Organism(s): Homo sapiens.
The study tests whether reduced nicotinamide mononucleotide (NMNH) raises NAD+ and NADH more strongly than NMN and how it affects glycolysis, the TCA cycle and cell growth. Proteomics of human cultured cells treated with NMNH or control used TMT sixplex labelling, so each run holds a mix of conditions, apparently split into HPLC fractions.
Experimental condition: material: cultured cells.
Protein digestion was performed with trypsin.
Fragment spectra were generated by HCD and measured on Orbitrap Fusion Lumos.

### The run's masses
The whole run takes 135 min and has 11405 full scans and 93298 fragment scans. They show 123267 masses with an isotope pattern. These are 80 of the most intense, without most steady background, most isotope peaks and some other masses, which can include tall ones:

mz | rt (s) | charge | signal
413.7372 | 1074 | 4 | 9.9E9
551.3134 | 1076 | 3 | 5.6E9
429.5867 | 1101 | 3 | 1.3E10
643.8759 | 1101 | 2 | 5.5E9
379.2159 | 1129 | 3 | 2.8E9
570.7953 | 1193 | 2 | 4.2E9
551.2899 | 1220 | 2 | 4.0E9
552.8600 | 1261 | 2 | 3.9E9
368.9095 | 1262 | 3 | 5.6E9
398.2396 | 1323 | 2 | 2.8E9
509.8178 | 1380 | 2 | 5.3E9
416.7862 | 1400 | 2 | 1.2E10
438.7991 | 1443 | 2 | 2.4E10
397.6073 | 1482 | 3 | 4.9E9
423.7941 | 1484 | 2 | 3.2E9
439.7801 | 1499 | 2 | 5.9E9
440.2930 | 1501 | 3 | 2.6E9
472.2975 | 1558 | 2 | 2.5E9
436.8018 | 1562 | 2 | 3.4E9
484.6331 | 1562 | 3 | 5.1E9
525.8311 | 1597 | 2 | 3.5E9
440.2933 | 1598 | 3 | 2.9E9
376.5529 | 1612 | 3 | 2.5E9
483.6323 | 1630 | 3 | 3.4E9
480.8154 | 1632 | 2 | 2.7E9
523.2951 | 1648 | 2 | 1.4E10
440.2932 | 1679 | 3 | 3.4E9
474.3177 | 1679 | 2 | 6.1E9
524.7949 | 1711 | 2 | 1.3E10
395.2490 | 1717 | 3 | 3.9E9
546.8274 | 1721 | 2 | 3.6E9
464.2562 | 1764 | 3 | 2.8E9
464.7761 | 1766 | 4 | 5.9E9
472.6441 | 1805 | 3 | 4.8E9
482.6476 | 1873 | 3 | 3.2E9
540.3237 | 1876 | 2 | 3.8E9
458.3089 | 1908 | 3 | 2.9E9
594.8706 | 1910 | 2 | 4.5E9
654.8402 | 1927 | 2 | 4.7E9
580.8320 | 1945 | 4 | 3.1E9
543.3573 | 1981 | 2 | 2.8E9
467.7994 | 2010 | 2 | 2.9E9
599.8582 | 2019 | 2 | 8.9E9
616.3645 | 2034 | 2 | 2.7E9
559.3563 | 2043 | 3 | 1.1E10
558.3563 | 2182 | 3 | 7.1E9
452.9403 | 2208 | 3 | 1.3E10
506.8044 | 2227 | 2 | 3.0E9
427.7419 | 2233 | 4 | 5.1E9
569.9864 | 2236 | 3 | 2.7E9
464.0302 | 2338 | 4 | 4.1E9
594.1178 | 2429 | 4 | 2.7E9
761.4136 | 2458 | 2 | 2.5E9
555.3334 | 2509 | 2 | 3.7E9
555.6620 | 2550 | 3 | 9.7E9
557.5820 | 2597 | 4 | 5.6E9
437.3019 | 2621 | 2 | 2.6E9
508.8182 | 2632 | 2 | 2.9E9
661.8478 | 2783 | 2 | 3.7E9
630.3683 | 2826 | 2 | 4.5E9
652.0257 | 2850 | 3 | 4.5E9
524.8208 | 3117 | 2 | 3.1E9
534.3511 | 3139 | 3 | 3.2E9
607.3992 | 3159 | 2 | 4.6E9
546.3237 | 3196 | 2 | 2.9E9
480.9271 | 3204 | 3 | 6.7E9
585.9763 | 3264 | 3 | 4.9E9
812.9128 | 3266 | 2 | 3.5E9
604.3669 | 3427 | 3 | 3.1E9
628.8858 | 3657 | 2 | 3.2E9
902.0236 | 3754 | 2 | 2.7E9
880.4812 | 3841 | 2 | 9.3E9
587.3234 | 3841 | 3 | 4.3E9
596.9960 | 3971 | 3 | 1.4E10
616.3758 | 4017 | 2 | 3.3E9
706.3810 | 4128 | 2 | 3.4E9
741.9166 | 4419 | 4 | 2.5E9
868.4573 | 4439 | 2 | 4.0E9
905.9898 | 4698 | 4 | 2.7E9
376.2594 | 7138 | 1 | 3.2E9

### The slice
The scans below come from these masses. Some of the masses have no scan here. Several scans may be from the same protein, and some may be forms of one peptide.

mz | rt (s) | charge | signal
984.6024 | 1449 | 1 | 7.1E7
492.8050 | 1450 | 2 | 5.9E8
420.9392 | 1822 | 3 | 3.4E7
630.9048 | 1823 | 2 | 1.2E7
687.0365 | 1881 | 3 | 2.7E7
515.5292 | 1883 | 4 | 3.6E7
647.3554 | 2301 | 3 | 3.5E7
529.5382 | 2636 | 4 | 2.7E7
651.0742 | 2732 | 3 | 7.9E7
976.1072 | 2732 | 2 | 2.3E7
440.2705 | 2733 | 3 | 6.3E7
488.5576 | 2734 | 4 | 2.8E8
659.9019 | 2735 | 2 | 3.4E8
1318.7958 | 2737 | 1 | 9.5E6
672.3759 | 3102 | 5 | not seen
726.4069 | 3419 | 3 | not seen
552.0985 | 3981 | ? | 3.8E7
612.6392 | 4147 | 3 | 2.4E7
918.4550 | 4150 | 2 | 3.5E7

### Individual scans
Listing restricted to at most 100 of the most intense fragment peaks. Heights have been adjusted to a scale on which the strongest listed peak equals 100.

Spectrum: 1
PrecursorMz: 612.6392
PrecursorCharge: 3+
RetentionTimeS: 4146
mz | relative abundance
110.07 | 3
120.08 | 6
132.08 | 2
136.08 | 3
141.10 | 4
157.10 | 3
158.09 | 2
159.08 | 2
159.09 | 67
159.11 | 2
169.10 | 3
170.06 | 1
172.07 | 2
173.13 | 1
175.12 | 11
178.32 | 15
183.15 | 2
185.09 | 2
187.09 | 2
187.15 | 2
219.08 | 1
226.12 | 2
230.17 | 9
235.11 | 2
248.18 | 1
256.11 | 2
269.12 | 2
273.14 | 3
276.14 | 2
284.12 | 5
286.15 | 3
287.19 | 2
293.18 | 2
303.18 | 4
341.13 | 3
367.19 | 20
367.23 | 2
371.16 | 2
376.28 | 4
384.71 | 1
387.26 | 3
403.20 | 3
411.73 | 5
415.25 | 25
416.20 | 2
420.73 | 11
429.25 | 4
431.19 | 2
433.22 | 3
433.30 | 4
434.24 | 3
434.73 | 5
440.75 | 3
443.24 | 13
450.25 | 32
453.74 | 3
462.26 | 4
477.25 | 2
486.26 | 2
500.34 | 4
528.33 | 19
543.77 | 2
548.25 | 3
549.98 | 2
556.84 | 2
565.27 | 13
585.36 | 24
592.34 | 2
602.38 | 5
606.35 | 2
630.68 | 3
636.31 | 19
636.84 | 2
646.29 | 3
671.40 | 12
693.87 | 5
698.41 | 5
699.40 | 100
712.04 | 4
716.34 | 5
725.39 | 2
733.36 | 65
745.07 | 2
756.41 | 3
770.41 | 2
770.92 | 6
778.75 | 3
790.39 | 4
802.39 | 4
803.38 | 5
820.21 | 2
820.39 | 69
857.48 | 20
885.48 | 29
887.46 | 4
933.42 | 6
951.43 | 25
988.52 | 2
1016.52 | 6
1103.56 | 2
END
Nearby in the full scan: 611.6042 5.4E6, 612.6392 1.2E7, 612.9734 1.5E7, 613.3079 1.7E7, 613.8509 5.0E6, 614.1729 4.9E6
Identified fragments: immonium F (120.08), internal PA-28 (141.10), internal SP-28 (157.10), y1-17 (158.09), immonium W (159.09), internal PA (169.10), internal GN (172.07), y1 (175.12), internal SP (185.09), internal MS (219.08), tag ion (230.17), internal FQ (276.14), internal PAD (284.12), y2-17 (286.15), b1 (287.19), y2 (303.18), y6^2+ (367.19), internal SPAD (371.16), a2 (387.26), b2 (415.25), internal PADF (431.19), y3-17 (433.22), y3 (450.25), a3 (500.34), b3 (528.33), y4-17 (548.25), y4 (565.27), b4 (585.36), y5 (636.31), y11-17^2+ (646.29), a5 (671.40), b5 (699.40), y6-17 (716.34), y6 (733.36), y7-18 (802.39), y7 (820.39), a6 (857.48), b6 (885.48), y8-18 (933.42), y8 (951.43), a7 (988.52), b7 (1016.52)
Candidate: (+229.16)-GQLGNWMSPADFQR (almost certain)

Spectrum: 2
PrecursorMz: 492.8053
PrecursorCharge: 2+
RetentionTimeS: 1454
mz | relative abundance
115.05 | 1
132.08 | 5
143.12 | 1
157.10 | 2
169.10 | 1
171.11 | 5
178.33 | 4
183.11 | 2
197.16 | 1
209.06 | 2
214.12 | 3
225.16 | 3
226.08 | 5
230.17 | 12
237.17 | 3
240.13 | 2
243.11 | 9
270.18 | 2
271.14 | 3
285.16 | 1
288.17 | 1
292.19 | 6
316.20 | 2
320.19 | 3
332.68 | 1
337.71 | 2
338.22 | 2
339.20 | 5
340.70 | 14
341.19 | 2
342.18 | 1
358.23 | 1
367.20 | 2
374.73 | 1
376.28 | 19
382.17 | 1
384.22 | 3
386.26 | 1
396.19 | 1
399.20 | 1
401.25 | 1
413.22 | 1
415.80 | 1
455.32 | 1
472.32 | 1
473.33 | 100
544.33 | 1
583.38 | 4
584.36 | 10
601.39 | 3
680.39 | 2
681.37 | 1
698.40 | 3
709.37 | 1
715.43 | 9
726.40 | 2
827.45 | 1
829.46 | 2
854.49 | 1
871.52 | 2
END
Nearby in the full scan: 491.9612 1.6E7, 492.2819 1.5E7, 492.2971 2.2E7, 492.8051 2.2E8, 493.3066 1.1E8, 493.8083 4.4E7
Identified fragments: a2 (143.12), internal GV (157.10), b2 (171.11), internal VN (214.12), tag ion (230.17), internal NQ (243.11), b3 (270.18), internal GVN (271.14), internal VNQ (342.18), b4-17 (367.20), y1 (376.28), b4 (384.22), internal GVNQ (399.20), y2-18 (455.32), y2 (473.33), y3-18 (583.38), y3-17 (584.36), y3 (601.39), y4-17 (698.40), y4 (715.43), y6-17 (854.49), y6 (871.52)
Candidate: IGVNQPK(+229.16) (almost certain)

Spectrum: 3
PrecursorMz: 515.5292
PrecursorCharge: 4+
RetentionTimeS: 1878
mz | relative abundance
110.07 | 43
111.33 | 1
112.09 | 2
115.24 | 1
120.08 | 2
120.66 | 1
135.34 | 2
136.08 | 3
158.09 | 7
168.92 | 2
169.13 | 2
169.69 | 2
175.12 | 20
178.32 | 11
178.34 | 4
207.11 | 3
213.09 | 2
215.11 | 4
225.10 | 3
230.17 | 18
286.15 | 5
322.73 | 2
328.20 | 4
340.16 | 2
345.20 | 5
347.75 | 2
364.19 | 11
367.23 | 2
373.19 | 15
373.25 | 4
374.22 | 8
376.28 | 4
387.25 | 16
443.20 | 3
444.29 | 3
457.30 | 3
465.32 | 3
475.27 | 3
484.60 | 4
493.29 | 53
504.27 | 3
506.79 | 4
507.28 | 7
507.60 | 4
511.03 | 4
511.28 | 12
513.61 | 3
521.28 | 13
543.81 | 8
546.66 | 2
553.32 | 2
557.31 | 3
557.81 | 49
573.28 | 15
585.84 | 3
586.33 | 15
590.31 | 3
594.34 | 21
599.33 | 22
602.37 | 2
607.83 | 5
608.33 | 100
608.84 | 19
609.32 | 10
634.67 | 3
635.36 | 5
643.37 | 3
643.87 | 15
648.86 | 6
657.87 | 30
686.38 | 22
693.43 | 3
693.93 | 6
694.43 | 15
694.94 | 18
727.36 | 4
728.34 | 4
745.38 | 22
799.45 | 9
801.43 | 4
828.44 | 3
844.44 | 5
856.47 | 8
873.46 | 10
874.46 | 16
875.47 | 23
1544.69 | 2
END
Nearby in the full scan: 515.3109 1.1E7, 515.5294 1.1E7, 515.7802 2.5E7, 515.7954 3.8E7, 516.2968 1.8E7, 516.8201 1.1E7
Identified fragments: immonium H (110.07), immonium R-17 (112.09), immonium F (120.08), y1-17 (158.09), y1 (175.12), internal PD (213.09), internal HS (225.10), tag ion (230.17), y2-17 (286.15), b2^2+ (322.73), y6-18^2+ (364.19), y6^2+ (373.19), y3 (374.22), b3^2+ (387.25), internal HSFA (443.20), b9^3+ (484.60), b5^2+ (493.29), precursor-18^4+ (511.03), precursor-17^4+ (511.28), b10^3+ (513.61), y4 (521.28), b6^2+ (557.81), y5-18 (590.31), b7-18^2+ (599.33), b8-18^2+ (648.86), b8^2+ (657.87), y6-18 (727.36), y6-17 (728.34), y6 (745.38), y7 (844.44)
Candidate: (+229.16)-GK(+229.16)EPDETVHSFAQR (almost certain)

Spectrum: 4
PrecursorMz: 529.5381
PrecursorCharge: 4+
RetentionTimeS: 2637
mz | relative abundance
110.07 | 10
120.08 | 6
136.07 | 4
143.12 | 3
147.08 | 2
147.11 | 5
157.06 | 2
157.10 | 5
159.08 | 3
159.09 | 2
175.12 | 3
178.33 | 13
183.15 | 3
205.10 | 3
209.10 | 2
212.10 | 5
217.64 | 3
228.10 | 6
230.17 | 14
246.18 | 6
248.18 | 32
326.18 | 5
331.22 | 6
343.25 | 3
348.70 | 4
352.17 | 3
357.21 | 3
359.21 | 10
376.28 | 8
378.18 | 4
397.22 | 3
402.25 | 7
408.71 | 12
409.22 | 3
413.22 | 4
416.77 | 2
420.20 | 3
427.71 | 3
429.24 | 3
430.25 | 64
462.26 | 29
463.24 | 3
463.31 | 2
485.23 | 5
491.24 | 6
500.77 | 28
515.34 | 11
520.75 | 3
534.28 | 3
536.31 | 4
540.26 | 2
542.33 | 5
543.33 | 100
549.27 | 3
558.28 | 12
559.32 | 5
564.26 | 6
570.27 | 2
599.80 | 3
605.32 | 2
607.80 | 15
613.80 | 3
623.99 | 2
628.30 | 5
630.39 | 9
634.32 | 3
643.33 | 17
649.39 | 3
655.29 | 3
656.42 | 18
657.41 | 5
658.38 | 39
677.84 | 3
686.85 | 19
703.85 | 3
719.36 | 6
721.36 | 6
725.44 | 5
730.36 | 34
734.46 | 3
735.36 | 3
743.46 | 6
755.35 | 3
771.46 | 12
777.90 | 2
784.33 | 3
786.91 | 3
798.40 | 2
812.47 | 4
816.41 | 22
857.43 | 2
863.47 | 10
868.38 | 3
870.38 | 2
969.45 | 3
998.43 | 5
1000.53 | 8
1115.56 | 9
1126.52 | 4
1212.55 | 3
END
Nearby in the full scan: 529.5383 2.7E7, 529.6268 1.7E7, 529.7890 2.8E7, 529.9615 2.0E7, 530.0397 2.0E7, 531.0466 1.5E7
Identified fragments: immonium H (110.07), internal SA (159.08), tag ion (230.17), a1 (331.22), b1 (359.21), y1 (376.28), a2 (402.25), b2 (430.25), y7^2+ (500.77), a3 (515.34), b3 (543.33), y8-18^2+ (549.27), y8^2+ (558.28), y10-18^2+ (634.32), y10^2+ (643.33), b4 (656.42), y11-18^2+ (677.84), y11^2+ (686.85), y12-18^2+ (721.36), b5-18 (725.44), y12^2+ (730.36), b5 (743.46), y13-18^2+ (777.90), y13^2+ (786.91), b6-18 (812.47), y6 (863.47), y7 (1000.53), y8 (1115.56)
Candidate: (+229.16)-EALLSSAVDHGSDEVK(+229.16) (almost certain)

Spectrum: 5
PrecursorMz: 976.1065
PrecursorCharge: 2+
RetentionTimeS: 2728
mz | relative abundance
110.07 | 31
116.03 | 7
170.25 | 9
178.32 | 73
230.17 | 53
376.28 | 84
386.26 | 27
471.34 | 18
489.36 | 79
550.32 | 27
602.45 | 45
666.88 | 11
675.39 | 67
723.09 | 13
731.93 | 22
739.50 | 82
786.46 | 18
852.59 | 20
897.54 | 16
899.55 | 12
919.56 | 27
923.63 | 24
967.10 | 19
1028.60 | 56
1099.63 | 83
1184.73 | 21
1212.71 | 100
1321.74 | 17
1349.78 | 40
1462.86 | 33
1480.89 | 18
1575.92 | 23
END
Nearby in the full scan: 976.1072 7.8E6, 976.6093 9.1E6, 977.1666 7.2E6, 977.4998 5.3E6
Identified fragments: immonium H (110.07), tag ion (230.17), y1 (376.28), b2 (471.34), y2 (489.36), b9^2+ (550.32), y3 (602.45), b11-17^2+ (666.88), b11^2+ (675.39), b12^2+ (731.93), y4 (739.50), b6 (786.46), y5 (852.59), b7 (899.55), y13^2+ (919.56), y6 (923.63), precursor-18^2+ (967.10), b8 (1028.60), b9 (1099.63), b10 (1212.71), b11 (1349.78), b12 (1462.86), y12 (1480.89)
Candidate: LK(+229.16)GSGNLEAIHIIK(+229.16) (almost certain)

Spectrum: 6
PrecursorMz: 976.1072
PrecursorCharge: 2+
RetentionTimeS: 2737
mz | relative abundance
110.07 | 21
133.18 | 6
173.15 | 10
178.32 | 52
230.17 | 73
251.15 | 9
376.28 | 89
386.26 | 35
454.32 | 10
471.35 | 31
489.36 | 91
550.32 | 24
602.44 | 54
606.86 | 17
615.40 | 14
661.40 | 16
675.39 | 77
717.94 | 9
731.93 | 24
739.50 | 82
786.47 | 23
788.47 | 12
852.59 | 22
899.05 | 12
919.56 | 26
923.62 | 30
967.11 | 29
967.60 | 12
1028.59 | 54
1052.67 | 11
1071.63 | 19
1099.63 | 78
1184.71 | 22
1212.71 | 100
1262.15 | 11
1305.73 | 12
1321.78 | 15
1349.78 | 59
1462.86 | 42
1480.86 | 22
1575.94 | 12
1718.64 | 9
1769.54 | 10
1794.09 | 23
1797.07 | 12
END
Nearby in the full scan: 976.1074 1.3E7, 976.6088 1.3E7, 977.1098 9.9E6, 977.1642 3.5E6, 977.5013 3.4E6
Same precursor as scan 5 and at about the same time. The peaks in common include scan 5's y1, y2, y3, y4, y5, y6, y12 and y13^2+.
Identified fragments: immonium H (110.07), tag ion (230.17), internal IH (251.15), y1 (376.28), b2-17 (454.32), b2 (471.35), y2 (489.36), b9^2+ (550.32), y3 (602.44), b10^2+ (606.86), b4 (615.40), b11^2+ (675.39), b12^2+ (731.93), y4 (739.50), b6 (786.47), b13^2+ (788.47), y5 (852.59), y13^2+ (919.56), y6 (923.62), precursor-18^2+ (967.11), precursor-17^2+ (967.60), b8 (1028.59), y7 (1052.67), a9 (1071.63), b9 (1099.63), b10 (1212.71), a11 (1321.78), b11 (1349.78), b12 (1462.86), y12 (1480.86), b13 (1575.94)
Candidate: LK(+229.16)GSGNLEAIHIIK(+229.16) (almost certain)

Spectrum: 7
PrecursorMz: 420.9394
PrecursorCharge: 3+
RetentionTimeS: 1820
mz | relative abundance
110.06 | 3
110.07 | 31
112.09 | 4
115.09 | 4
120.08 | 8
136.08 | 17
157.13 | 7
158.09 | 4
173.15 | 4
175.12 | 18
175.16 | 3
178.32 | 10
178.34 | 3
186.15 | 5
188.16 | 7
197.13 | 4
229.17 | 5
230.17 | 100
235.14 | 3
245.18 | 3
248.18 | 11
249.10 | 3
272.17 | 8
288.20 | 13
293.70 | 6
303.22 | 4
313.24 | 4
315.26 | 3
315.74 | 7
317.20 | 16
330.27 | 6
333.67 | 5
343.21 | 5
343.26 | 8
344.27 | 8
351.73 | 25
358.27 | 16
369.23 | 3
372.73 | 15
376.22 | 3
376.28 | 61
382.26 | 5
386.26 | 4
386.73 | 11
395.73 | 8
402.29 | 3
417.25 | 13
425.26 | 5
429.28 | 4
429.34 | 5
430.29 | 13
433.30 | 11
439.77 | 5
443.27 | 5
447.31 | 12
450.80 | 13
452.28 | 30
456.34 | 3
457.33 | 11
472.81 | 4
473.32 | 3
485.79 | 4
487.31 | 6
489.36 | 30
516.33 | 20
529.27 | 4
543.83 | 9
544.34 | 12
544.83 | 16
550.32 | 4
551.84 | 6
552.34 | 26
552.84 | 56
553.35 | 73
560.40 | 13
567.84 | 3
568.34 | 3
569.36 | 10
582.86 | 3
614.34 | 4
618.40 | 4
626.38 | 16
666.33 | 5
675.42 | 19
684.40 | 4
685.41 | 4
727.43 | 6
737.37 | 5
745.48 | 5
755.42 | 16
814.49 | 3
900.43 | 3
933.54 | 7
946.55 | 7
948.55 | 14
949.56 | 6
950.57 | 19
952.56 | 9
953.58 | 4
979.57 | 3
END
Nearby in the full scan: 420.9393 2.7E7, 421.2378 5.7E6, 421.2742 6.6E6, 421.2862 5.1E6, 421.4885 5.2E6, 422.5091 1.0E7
Identified fragments: immonium R-17 (112.09), tag ion (230.17), y2^2+ (245.18), b3^2+ (293.70), b1 (317.20), y1-18 (358.27), y1 (376.28), b5^2+ (386.73), a2 (402.29), b2 (430.29), b6^2+ (443.27), y6^2+ (472.81), y2 (489.36), b3-17 (569.36), y3 (618.40), b4-17 (626.38), y4 (675.42), b5-17 (755.42), y5-17 (814.49)
Candidate: (+229.16)-SLRGELK(+229.16) (highly likely)

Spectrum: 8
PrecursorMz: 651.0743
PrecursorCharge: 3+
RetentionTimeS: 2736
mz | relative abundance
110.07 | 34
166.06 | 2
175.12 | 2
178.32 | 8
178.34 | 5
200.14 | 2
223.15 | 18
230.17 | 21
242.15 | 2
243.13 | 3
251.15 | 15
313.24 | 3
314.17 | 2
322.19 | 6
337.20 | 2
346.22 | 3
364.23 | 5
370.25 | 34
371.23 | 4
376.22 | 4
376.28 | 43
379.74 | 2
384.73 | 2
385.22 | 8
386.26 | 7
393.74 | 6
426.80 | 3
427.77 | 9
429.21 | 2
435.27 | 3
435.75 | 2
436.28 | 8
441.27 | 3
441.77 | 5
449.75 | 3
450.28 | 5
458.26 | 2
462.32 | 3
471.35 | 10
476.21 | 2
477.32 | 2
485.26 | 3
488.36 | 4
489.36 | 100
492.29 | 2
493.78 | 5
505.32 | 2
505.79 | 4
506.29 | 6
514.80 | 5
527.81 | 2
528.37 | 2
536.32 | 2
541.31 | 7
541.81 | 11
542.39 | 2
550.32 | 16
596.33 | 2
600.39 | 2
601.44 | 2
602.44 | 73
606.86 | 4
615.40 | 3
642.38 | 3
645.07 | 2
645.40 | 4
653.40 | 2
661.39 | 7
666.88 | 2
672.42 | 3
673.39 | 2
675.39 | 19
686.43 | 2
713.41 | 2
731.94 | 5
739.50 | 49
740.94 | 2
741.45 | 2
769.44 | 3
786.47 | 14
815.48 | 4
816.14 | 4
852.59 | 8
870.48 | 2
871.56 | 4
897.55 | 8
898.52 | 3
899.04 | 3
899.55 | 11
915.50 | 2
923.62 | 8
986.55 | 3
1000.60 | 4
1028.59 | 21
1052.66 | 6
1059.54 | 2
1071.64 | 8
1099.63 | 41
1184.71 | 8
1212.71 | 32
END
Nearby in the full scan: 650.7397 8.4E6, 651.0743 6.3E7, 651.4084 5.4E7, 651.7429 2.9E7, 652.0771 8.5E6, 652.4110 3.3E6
Same neutral mass as scan 6, at another charge and at about the same time. The peaks in common include scan 6's b12^2+, y1, y2, y3, y4, y5, y6 and y7.
Identified fragments: immonium H (110.07), internal IH-28 (223.15), tag ion (230.17), internal LE (243.13), internal IH (251.15), internal LEA (314.17), internal AIH (322.19), internal IHI (364.23), y4^2+ (370.25), y1 (376.28), b6-18^2+ (384.73), b6-17^2+ (385.22), b6^2+ (393.74), y5^2+ (426.80), internal AIHI (435.27), b7-18^2+ (441.27), b7-17^2+ (441.77), b7^2+ (450.28), y6^2+ (462.32), b2 (471.35), y2 (489.36), b8-18^2+ (505.79), b8-17^2+ (506.29), b8^2+ (514.80), b3 (528.37), b9-18^2+ (541.31), b9-17^2+ (541.81), b9^2+ (550.32), y3 (602.44), b10^2+ (606.86), b4 (615.40), precursor-18^3+ (645.07), precursor-17^3+ (645.40), b5 (672.42), b11^2+ (675.39), b12^2+ (731.94), y4 (739.50), y12^2+ (740.94), b6-17 (769.44), b6 (786.47), y5 (852.59), a7 (871.56), b7 (899.55), y6 (923.62), a8 (1000.60), b8 (1028.59), y7 (1052.66), a9 (1071.64), b9 (1099.63), a10 (1184.71), b10 (1212.71)
Candidate: LK(+229.16)GSGNLEAIHIIK(+229.16) (almost certain)

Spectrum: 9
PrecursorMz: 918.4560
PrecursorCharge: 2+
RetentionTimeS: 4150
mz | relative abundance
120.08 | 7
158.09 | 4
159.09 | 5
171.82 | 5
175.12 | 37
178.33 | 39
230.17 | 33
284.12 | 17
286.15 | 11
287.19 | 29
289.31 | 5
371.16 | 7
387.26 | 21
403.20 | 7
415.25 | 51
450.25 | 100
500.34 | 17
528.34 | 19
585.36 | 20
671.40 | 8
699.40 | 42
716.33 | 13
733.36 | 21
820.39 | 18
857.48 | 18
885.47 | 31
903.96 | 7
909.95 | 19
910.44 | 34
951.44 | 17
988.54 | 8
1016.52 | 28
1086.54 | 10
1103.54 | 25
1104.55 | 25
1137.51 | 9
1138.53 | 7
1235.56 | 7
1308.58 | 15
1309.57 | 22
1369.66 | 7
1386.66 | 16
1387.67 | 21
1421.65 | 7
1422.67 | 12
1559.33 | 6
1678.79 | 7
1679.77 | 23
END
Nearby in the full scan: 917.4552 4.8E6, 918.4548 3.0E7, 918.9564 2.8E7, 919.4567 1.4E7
The same neutral mass as scan 1, in a different charge state and at about the same time. The peaks in common include scan 1's b5, b6, b7, y1, y3, y6, y7 and y8.
Identified fragments: immonium F (120.08), y1-17 (158.09), immonium W (159.09), y1 (175.12), tag ion (230.17), internal PAD (284.12), y2-17 (286.15), b1 (287.19), internal SPAD (371.16), a2 (387.26), b2 (415.25), y3 (450.25), a3 (500.34), b3 (528.34), b4 (585.36), a5 (671.40), b5 (699.40), y6-17 (716.33), y6 (733.36), y7 (820.39), a6 (857.48), b6 (885.47), precursor-17^2+ (909.95), precursor-17^2+ M+1 (910.44), y8 (951.44), b7 (1016.52), b8 (1103.54), b8 M+1 (1104.55), y9 (1137.51), y11 (1308.58), b11-17 (1369.66), b11 (1386.66), b11 M+1 (1387.67), y12 (1421.65)
Candidate: (+229.16)-GQLGNWMSPADFQR (almost certain)

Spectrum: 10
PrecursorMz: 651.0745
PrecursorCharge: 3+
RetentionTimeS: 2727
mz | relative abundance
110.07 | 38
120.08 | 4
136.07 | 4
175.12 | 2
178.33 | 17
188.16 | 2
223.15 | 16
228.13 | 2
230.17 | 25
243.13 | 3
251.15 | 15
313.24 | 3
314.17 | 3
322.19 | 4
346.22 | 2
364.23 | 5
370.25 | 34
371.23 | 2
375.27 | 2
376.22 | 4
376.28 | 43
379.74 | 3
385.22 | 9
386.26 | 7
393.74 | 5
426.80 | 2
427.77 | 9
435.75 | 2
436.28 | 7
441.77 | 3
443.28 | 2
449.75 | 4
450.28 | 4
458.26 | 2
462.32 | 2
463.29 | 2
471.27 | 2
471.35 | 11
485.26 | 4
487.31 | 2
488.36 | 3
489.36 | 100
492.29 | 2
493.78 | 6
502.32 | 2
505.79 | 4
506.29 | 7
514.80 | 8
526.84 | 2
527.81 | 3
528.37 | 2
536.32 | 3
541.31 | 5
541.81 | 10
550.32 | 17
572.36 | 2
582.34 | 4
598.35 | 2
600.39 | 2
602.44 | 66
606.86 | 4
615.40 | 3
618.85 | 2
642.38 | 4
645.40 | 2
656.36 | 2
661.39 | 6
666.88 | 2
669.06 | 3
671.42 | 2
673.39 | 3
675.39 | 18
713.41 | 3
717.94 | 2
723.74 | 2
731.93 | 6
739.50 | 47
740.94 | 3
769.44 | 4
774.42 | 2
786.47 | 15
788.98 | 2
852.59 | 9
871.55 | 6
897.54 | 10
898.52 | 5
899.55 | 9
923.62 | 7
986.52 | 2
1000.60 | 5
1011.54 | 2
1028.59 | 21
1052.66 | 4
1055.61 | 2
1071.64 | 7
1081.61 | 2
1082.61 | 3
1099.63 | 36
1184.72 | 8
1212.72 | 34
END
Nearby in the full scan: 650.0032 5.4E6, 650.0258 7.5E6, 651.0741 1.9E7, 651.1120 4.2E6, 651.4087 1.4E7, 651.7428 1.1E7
Same precursor as scan 8 and at about the same time. Shared peaks include scan 8's y4, y4^2+, y5, y5^2+, y6, y6^2+, y7 and y12^2+.
Identified fragments: immonium H (110.07), internal IH-28 (223.15), internal NL (228.13), tag ion (230.17), internal LE (243.13), internal IH (251.15), internal LEA (314.17), internal AIH (322.19), internal IHI (364.23), y4^2+ (370.25), y1 (376.28), b6-17^2+ (385.22), b6^2+ (393.74), y5^2+ (426.80), b7-17^2+ (441.77), b7^2+ (450.28), y6^2+ (462.32), b2 (471.35), y2 (489.36), internal K(+229.16)GS (502.32), b8-18^2+ (505.79), b8-17^2+ (506.29), b8^2+ (514.80), y7^2+ (526.84), b3 (528.37), b9-18^2+ (541.31), b9-17^2+ (541.81), b9^2+ (550.32), b10-17^2+ (598.35), y3 (602.44), b10^2+ (606.86), b4 (615.40), precursor-17^3+ (645.40), b11-17^2+ (666.88), b11^2+ (675.39), b12^2+ (731.93), y4 (739.50), y12^2+ (740.94), b6-17 (769.44), b6 (786.47), y5 (852.59), a7 (871.55), b7 (899.55), y6 (923.62), a8 (1000.60), b8 (1028.59), y7 (1052.66), a9 (1071.64), b9-18 (1081.61), b9-17 (1082.61), b9 (1099.63), a10 (1184.72), b10 (1212.72)
Candidate: LK(+229.16)GSGNLEAIHIIK(+229.16) (almost certain)

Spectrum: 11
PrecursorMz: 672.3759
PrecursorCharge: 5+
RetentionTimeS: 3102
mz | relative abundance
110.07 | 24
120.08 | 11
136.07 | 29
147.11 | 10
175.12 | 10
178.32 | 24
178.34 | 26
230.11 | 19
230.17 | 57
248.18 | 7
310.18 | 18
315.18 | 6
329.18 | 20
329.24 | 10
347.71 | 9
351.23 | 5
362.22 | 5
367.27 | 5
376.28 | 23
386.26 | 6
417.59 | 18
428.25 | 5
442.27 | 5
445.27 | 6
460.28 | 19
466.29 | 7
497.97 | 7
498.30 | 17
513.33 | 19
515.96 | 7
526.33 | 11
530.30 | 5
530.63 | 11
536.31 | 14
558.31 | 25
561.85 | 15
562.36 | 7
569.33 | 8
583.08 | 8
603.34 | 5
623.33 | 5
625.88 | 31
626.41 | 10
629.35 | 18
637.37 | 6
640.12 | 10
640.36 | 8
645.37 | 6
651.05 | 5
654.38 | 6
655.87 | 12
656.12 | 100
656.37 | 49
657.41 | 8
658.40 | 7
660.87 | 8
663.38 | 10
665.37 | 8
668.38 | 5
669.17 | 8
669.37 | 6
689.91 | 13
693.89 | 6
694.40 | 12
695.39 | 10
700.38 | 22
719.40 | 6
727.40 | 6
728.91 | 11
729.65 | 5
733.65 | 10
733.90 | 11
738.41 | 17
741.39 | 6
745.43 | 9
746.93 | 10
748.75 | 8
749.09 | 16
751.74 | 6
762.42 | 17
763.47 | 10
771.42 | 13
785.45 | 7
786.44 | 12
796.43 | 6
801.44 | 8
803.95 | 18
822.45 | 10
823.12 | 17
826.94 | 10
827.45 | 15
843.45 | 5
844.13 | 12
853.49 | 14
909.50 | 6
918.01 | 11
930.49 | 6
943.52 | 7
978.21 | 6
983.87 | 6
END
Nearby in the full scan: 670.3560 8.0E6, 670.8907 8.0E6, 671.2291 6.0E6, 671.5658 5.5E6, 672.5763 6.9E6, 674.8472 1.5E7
Identified fragments: immonium H (110.07), tag ion (230.17), y1 (376.28), y2 (513.33), b3 (558.31), y3 (626.41), b4 (629.35), b5 (700.38), y10^2+ (728.91), y15^3+ (748.75), y15^3+ M+1 (749.09), y4 (763.47), b6 (771.42), y16^3+ (786.44)
Candidate: (+229.16)-AQEAAATQLGLK(+229.16)EMPSHC(+57.02)LVHLHK(+229.16) selected as M+1 (highly likely)

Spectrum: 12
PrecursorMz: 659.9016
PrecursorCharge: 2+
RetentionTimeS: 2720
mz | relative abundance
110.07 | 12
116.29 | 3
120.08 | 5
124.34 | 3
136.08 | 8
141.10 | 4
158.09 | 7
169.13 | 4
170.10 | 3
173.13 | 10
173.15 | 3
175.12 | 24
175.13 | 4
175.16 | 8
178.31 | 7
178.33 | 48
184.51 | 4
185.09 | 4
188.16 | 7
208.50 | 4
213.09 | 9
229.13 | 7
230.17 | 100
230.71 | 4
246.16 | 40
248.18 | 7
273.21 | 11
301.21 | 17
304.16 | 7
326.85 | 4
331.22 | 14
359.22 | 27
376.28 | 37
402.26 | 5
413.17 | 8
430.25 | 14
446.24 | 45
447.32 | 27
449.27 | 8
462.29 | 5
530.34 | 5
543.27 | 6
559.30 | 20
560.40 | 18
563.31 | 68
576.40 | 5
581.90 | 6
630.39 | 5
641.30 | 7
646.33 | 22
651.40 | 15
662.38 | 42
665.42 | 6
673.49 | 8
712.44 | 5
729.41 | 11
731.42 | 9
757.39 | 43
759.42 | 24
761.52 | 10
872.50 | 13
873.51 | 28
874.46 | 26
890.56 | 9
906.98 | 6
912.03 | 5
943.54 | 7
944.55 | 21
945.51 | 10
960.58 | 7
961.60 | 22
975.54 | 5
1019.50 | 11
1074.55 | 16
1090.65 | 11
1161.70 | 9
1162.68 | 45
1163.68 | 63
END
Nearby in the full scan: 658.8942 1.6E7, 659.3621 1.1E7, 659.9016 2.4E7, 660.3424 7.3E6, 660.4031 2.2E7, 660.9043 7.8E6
Identified fragments: tag ion (230.17), a1 (331.22), b1 (359.22), y1 (376.28), a2 (402.26), b2 (430.25), y2 (447.32), b3 (559.30), y3 (560.40), b4 (646.33), y4 (673.49), a5 (731.42), b5 (759.42), b6 (872.50), b7 (943.54)
Candidate: (+229.16)-EAESLIAK(+229.16) (almost certain)

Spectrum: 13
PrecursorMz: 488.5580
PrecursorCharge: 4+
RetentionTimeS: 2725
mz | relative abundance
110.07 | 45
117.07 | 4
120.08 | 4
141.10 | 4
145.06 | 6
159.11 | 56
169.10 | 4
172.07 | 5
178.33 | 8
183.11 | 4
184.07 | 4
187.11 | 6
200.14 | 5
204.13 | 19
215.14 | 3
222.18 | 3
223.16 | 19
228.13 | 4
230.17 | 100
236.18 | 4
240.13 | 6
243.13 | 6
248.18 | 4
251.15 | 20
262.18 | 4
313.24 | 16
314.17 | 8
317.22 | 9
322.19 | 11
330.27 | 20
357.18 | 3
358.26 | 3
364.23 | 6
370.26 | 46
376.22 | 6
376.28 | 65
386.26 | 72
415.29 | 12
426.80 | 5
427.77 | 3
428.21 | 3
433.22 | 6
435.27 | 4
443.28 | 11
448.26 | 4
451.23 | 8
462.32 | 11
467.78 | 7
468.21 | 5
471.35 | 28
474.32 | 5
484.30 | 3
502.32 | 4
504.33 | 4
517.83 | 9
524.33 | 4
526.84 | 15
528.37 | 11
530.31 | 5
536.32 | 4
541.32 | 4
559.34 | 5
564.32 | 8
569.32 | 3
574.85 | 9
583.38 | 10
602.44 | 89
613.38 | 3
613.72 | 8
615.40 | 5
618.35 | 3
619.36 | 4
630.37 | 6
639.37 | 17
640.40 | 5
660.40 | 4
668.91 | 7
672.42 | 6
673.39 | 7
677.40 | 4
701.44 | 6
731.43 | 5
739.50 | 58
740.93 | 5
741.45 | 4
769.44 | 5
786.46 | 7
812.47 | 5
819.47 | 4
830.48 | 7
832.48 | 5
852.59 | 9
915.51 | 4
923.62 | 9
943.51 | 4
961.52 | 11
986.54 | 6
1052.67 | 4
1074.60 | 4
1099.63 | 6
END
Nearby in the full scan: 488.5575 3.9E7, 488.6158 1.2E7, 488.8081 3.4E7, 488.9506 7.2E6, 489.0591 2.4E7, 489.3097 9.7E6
The same neutral mass as scan 10, at another charge and at about the same time. The peaks in common include scan 10's y4^2+, y5, y5^2+, y6, y6^2+, y7, y7^2+ and y12^2+.
Identified fragments: immonium H (110.07), internal GS-28 (117.07), internal GS (145.06), internal GN (172.07), internal NL-28 (200.14), internal LE-28 (215.14), internal IH-28 (223.16), internal NL (228.13), tag ion (230.17), b2^2+ (236.18), internal LE (243.13), internal IH (251.15), internal LEA (314.17), internal AIH (322.19), internal NLE (357.18), y1-18 (358.26), internal IHI (364.23), y4^2+ (370.26), y1 (376.28), internal K(+229.16)G (415.29), y5^2+ (426.80), internal NLEA (428.21), internal AIHI (435.27), internal EAIH (451.23), y6^2+ (462.32), b2 (471.35), precursor-17^4+ (484.30), internal K(+229.16)GS (502.32), y7-18^2+ (517.83), y7^2+ (526.84), b3 (528.37), internal K(+229.16)GSG (559.34), y8^2+ (583.38), y3 (602.44), y13^3+ (613.38), b4 (615.40), y9^2+ (640.40), y10-17^2+ (660.40), y10^2+ (668.91), b5 (672.42), y4 (739.50), y12^2+ (740.93), b6-17 (769.44), b6 (786.46), y5 (852.59), y6 (923.62), y7 (1052.67), b9 (1099.63)
Candidate: LK(+229.16)GSGNLEAIHIIK(+229.16) (almost certain)

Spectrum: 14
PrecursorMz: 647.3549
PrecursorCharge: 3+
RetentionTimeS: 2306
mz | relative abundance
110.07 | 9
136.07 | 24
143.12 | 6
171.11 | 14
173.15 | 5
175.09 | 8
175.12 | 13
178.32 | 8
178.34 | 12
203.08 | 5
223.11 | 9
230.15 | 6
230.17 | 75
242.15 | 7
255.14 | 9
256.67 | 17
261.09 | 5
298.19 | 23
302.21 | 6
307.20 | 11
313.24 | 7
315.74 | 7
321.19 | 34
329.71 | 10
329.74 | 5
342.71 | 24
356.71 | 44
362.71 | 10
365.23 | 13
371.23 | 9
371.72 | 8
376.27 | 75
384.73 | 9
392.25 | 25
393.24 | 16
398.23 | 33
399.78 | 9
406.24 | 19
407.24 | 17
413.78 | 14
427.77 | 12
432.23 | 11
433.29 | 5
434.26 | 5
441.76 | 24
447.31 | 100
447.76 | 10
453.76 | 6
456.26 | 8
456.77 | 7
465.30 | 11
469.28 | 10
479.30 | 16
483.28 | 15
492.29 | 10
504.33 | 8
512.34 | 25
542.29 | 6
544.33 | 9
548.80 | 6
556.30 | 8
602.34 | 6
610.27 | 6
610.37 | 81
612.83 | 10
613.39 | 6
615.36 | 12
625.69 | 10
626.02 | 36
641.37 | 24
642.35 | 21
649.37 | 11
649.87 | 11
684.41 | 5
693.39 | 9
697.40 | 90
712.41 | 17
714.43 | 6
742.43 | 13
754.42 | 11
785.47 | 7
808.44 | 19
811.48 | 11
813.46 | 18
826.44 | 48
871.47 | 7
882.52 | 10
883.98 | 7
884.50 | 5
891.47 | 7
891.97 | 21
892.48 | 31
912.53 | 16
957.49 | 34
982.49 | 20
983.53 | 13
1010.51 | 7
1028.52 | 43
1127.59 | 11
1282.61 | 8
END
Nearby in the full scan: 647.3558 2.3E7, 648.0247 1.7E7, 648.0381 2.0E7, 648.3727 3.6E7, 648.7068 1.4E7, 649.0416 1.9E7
Identified fragments: immonium Y (136.07), a2 (171.11), internal AM-28 (175.09), internal AM (203.08), tag ion (230.17), internal AVA (242.15), internal ME (261.09), b4-18^2+ (298.19), b4^2+ (307.20), b5-18^2+ (362.71), b5^2+ (371.72), y1 (376.27), b6-18^2+ (398.23), b6^2+ (407.24), y2 (447.31), b7-18^2+ (447.76), b7^2+ (456.77), b8-18^2+ (483.28), b8^2+ (492.29), internal PGK(+229.16) (512.34), internal GK(+229.16)E (544.33), b9-18^2+ (548.80), y3 (610.37), b4 (613.39), internal GK(+229.16)EA (615.36), internal PGK(+229.16)E (641.37), y4 (697.40), internal PGK(+229.16)EA (712.41), a5 (714.43), b5 (742.43), a6 (785.47), y5-18 (808.44), internal PGK(+229.16)EAV (811.48), b6 (813.46), y5 (826.44), y12^2+ (871.47), b7 (912.53), y6 (957.49), y7-18 (1010.51), y7 (1028.52), y8 (1127.59)
Candidate: TPGK(+229.16)EAVAMESYAK(+229.16) (almost certain)

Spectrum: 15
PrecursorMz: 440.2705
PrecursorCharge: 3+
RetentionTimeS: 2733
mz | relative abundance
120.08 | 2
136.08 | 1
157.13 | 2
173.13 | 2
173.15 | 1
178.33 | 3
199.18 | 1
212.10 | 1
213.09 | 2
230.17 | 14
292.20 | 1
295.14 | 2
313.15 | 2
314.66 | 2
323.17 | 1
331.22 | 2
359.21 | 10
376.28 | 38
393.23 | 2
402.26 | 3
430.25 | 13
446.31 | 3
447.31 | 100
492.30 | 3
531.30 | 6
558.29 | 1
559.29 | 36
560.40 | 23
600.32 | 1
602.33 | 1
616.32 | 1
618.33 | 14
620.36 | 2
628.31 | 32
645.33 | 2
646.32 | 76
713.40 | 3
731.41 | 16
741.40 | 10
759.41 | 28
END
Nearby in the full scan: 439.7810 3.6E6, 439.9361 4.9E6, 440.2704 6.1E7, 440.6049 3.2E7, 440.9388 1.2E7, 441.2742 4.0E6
The same neutral mass as scan 12, at another charge and at about the same time. Shared peaks include that scan's b1, b2, b3, b4, b5, y1, y2 and y3.
Identified fragments: tag ion (230.17), a1 (331.22), b1 (359.21), y1 (376.28), a2 (402.26), b2 (430.25), y2 (447.31), a3 (531.30), b3 (559.29), y3 (560.40), a4 (618.33), b4-18 (628.31), b4 (646.32), a5 (731.41), b5-18 (741.40), b5 (759.41)
Candidate: (+229.16)-EAESLIAK(+229.16) (almost certain)

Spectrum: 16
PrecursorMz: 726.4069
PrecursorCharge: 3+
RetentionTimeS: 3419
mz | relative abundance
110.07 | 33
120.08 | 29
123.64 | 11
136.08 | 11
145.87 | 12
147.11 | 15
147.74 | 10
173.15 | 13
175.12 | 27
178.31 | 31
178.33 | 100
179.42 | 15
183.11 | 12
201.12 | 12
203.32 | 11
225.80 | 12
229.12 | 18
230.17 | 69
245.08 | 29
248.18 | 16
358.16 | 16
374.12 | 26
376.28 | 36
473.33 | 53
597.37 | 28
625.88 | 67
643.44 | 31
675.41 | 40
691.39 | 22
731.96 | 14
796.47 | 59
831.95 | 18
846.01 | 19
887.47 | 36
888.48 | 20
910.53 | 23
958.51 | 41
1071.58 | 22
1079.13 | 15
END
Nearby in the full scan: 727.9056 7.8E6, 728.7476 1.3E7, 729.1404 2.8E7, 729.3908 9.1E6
Identified fragments: -
Candidate: no reliable match

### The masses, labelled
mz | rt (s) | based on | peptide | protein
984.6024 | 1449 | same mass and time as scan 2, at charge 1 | IGVNQPK(+229.16) | CCT2
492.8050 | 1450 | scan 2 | IGVNQPK(+229.16) | CCT2
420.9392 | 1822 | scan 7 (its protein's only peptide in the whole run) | (+229.16)-SLRGELK(+229.16) | MTHFS (rests on one peptide)
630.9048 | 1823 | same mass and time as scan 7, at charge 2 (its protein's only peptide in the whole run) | (+229.16)-SLRGELK(+229.16) | MTHFS (rests on one peptide)
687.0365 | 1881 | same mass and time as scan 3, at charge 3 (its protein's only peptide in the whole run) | (+229.16)-GK(+229.16)EPDETVHSFAQR | PPOX (rests on one peptide)
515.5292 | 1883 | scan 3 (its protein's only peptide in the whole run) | (+229.16)-GK(+229.16)EPDETVHSFAQR | PPOX (rests on one peptide)
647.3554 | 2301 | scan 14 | TPGK(+229.16)EAVAMESYAK(+229.16) | CCT2
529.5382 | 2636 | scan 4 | (+229.16)-EALLSSAVDHGSDEVK(+229.16) | CCT2
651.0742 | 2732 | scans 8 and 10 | LK(+229.16)GSGNLEAIHIIK(+229.16) | CCT2
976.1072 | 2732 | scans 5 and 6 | LK(+229.16)GSGNLEAIHIIK(+229.16) | CCT2
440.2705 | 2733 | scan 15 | (+229.16)-EAESLIAK(+229.16) | CCT2
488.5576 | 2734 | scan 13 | LK(+229.16)GSGNLEAIHIIK(+229.16) | CCT2
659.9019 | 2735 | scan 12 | (+229.16)-EAESLIAK(+229.16) | CCT2
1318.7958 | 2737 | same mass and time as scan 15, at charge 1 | (+229.16)-EAESLIAK(+229.16) | CCT2
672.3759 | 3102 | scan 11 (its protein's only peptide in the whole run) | (+229.16)-AQEAAATQLGLK(+229.16)EMPSHC(+57.02)LVHLHK(+229.16) selected as M+1 | PPOX (rests on one peptide)
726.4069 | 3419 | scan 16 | unlabelled | -
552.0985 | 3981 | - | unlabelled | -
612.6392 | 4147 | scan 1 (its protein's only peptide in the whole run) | (+229.16)-GQLGNWMSPADFQR | PCK2 (rests on one peptide)
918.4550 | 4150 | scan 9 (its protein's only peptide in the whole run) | (+229.16)-GQLGNWMSPADFQR | PCK2 (rests on one peptide)

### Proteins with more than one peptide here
- Scans 2, 4, 5, 6, 8, 10, 12, 13, 14 and 15: 5 peptides of T-complex protein 1 subunit beta (CCT2, P78371). These scans cover residues 112-119, 139-154, 190-203, 224-230 and 428-441 of its 535 residues.
- Scans 3 and 11: 2 peptides of Protoporphyrinogen oxidase (PPOX, P50336). These scans cover residues 139-152 and 393-416 of its 477 residues.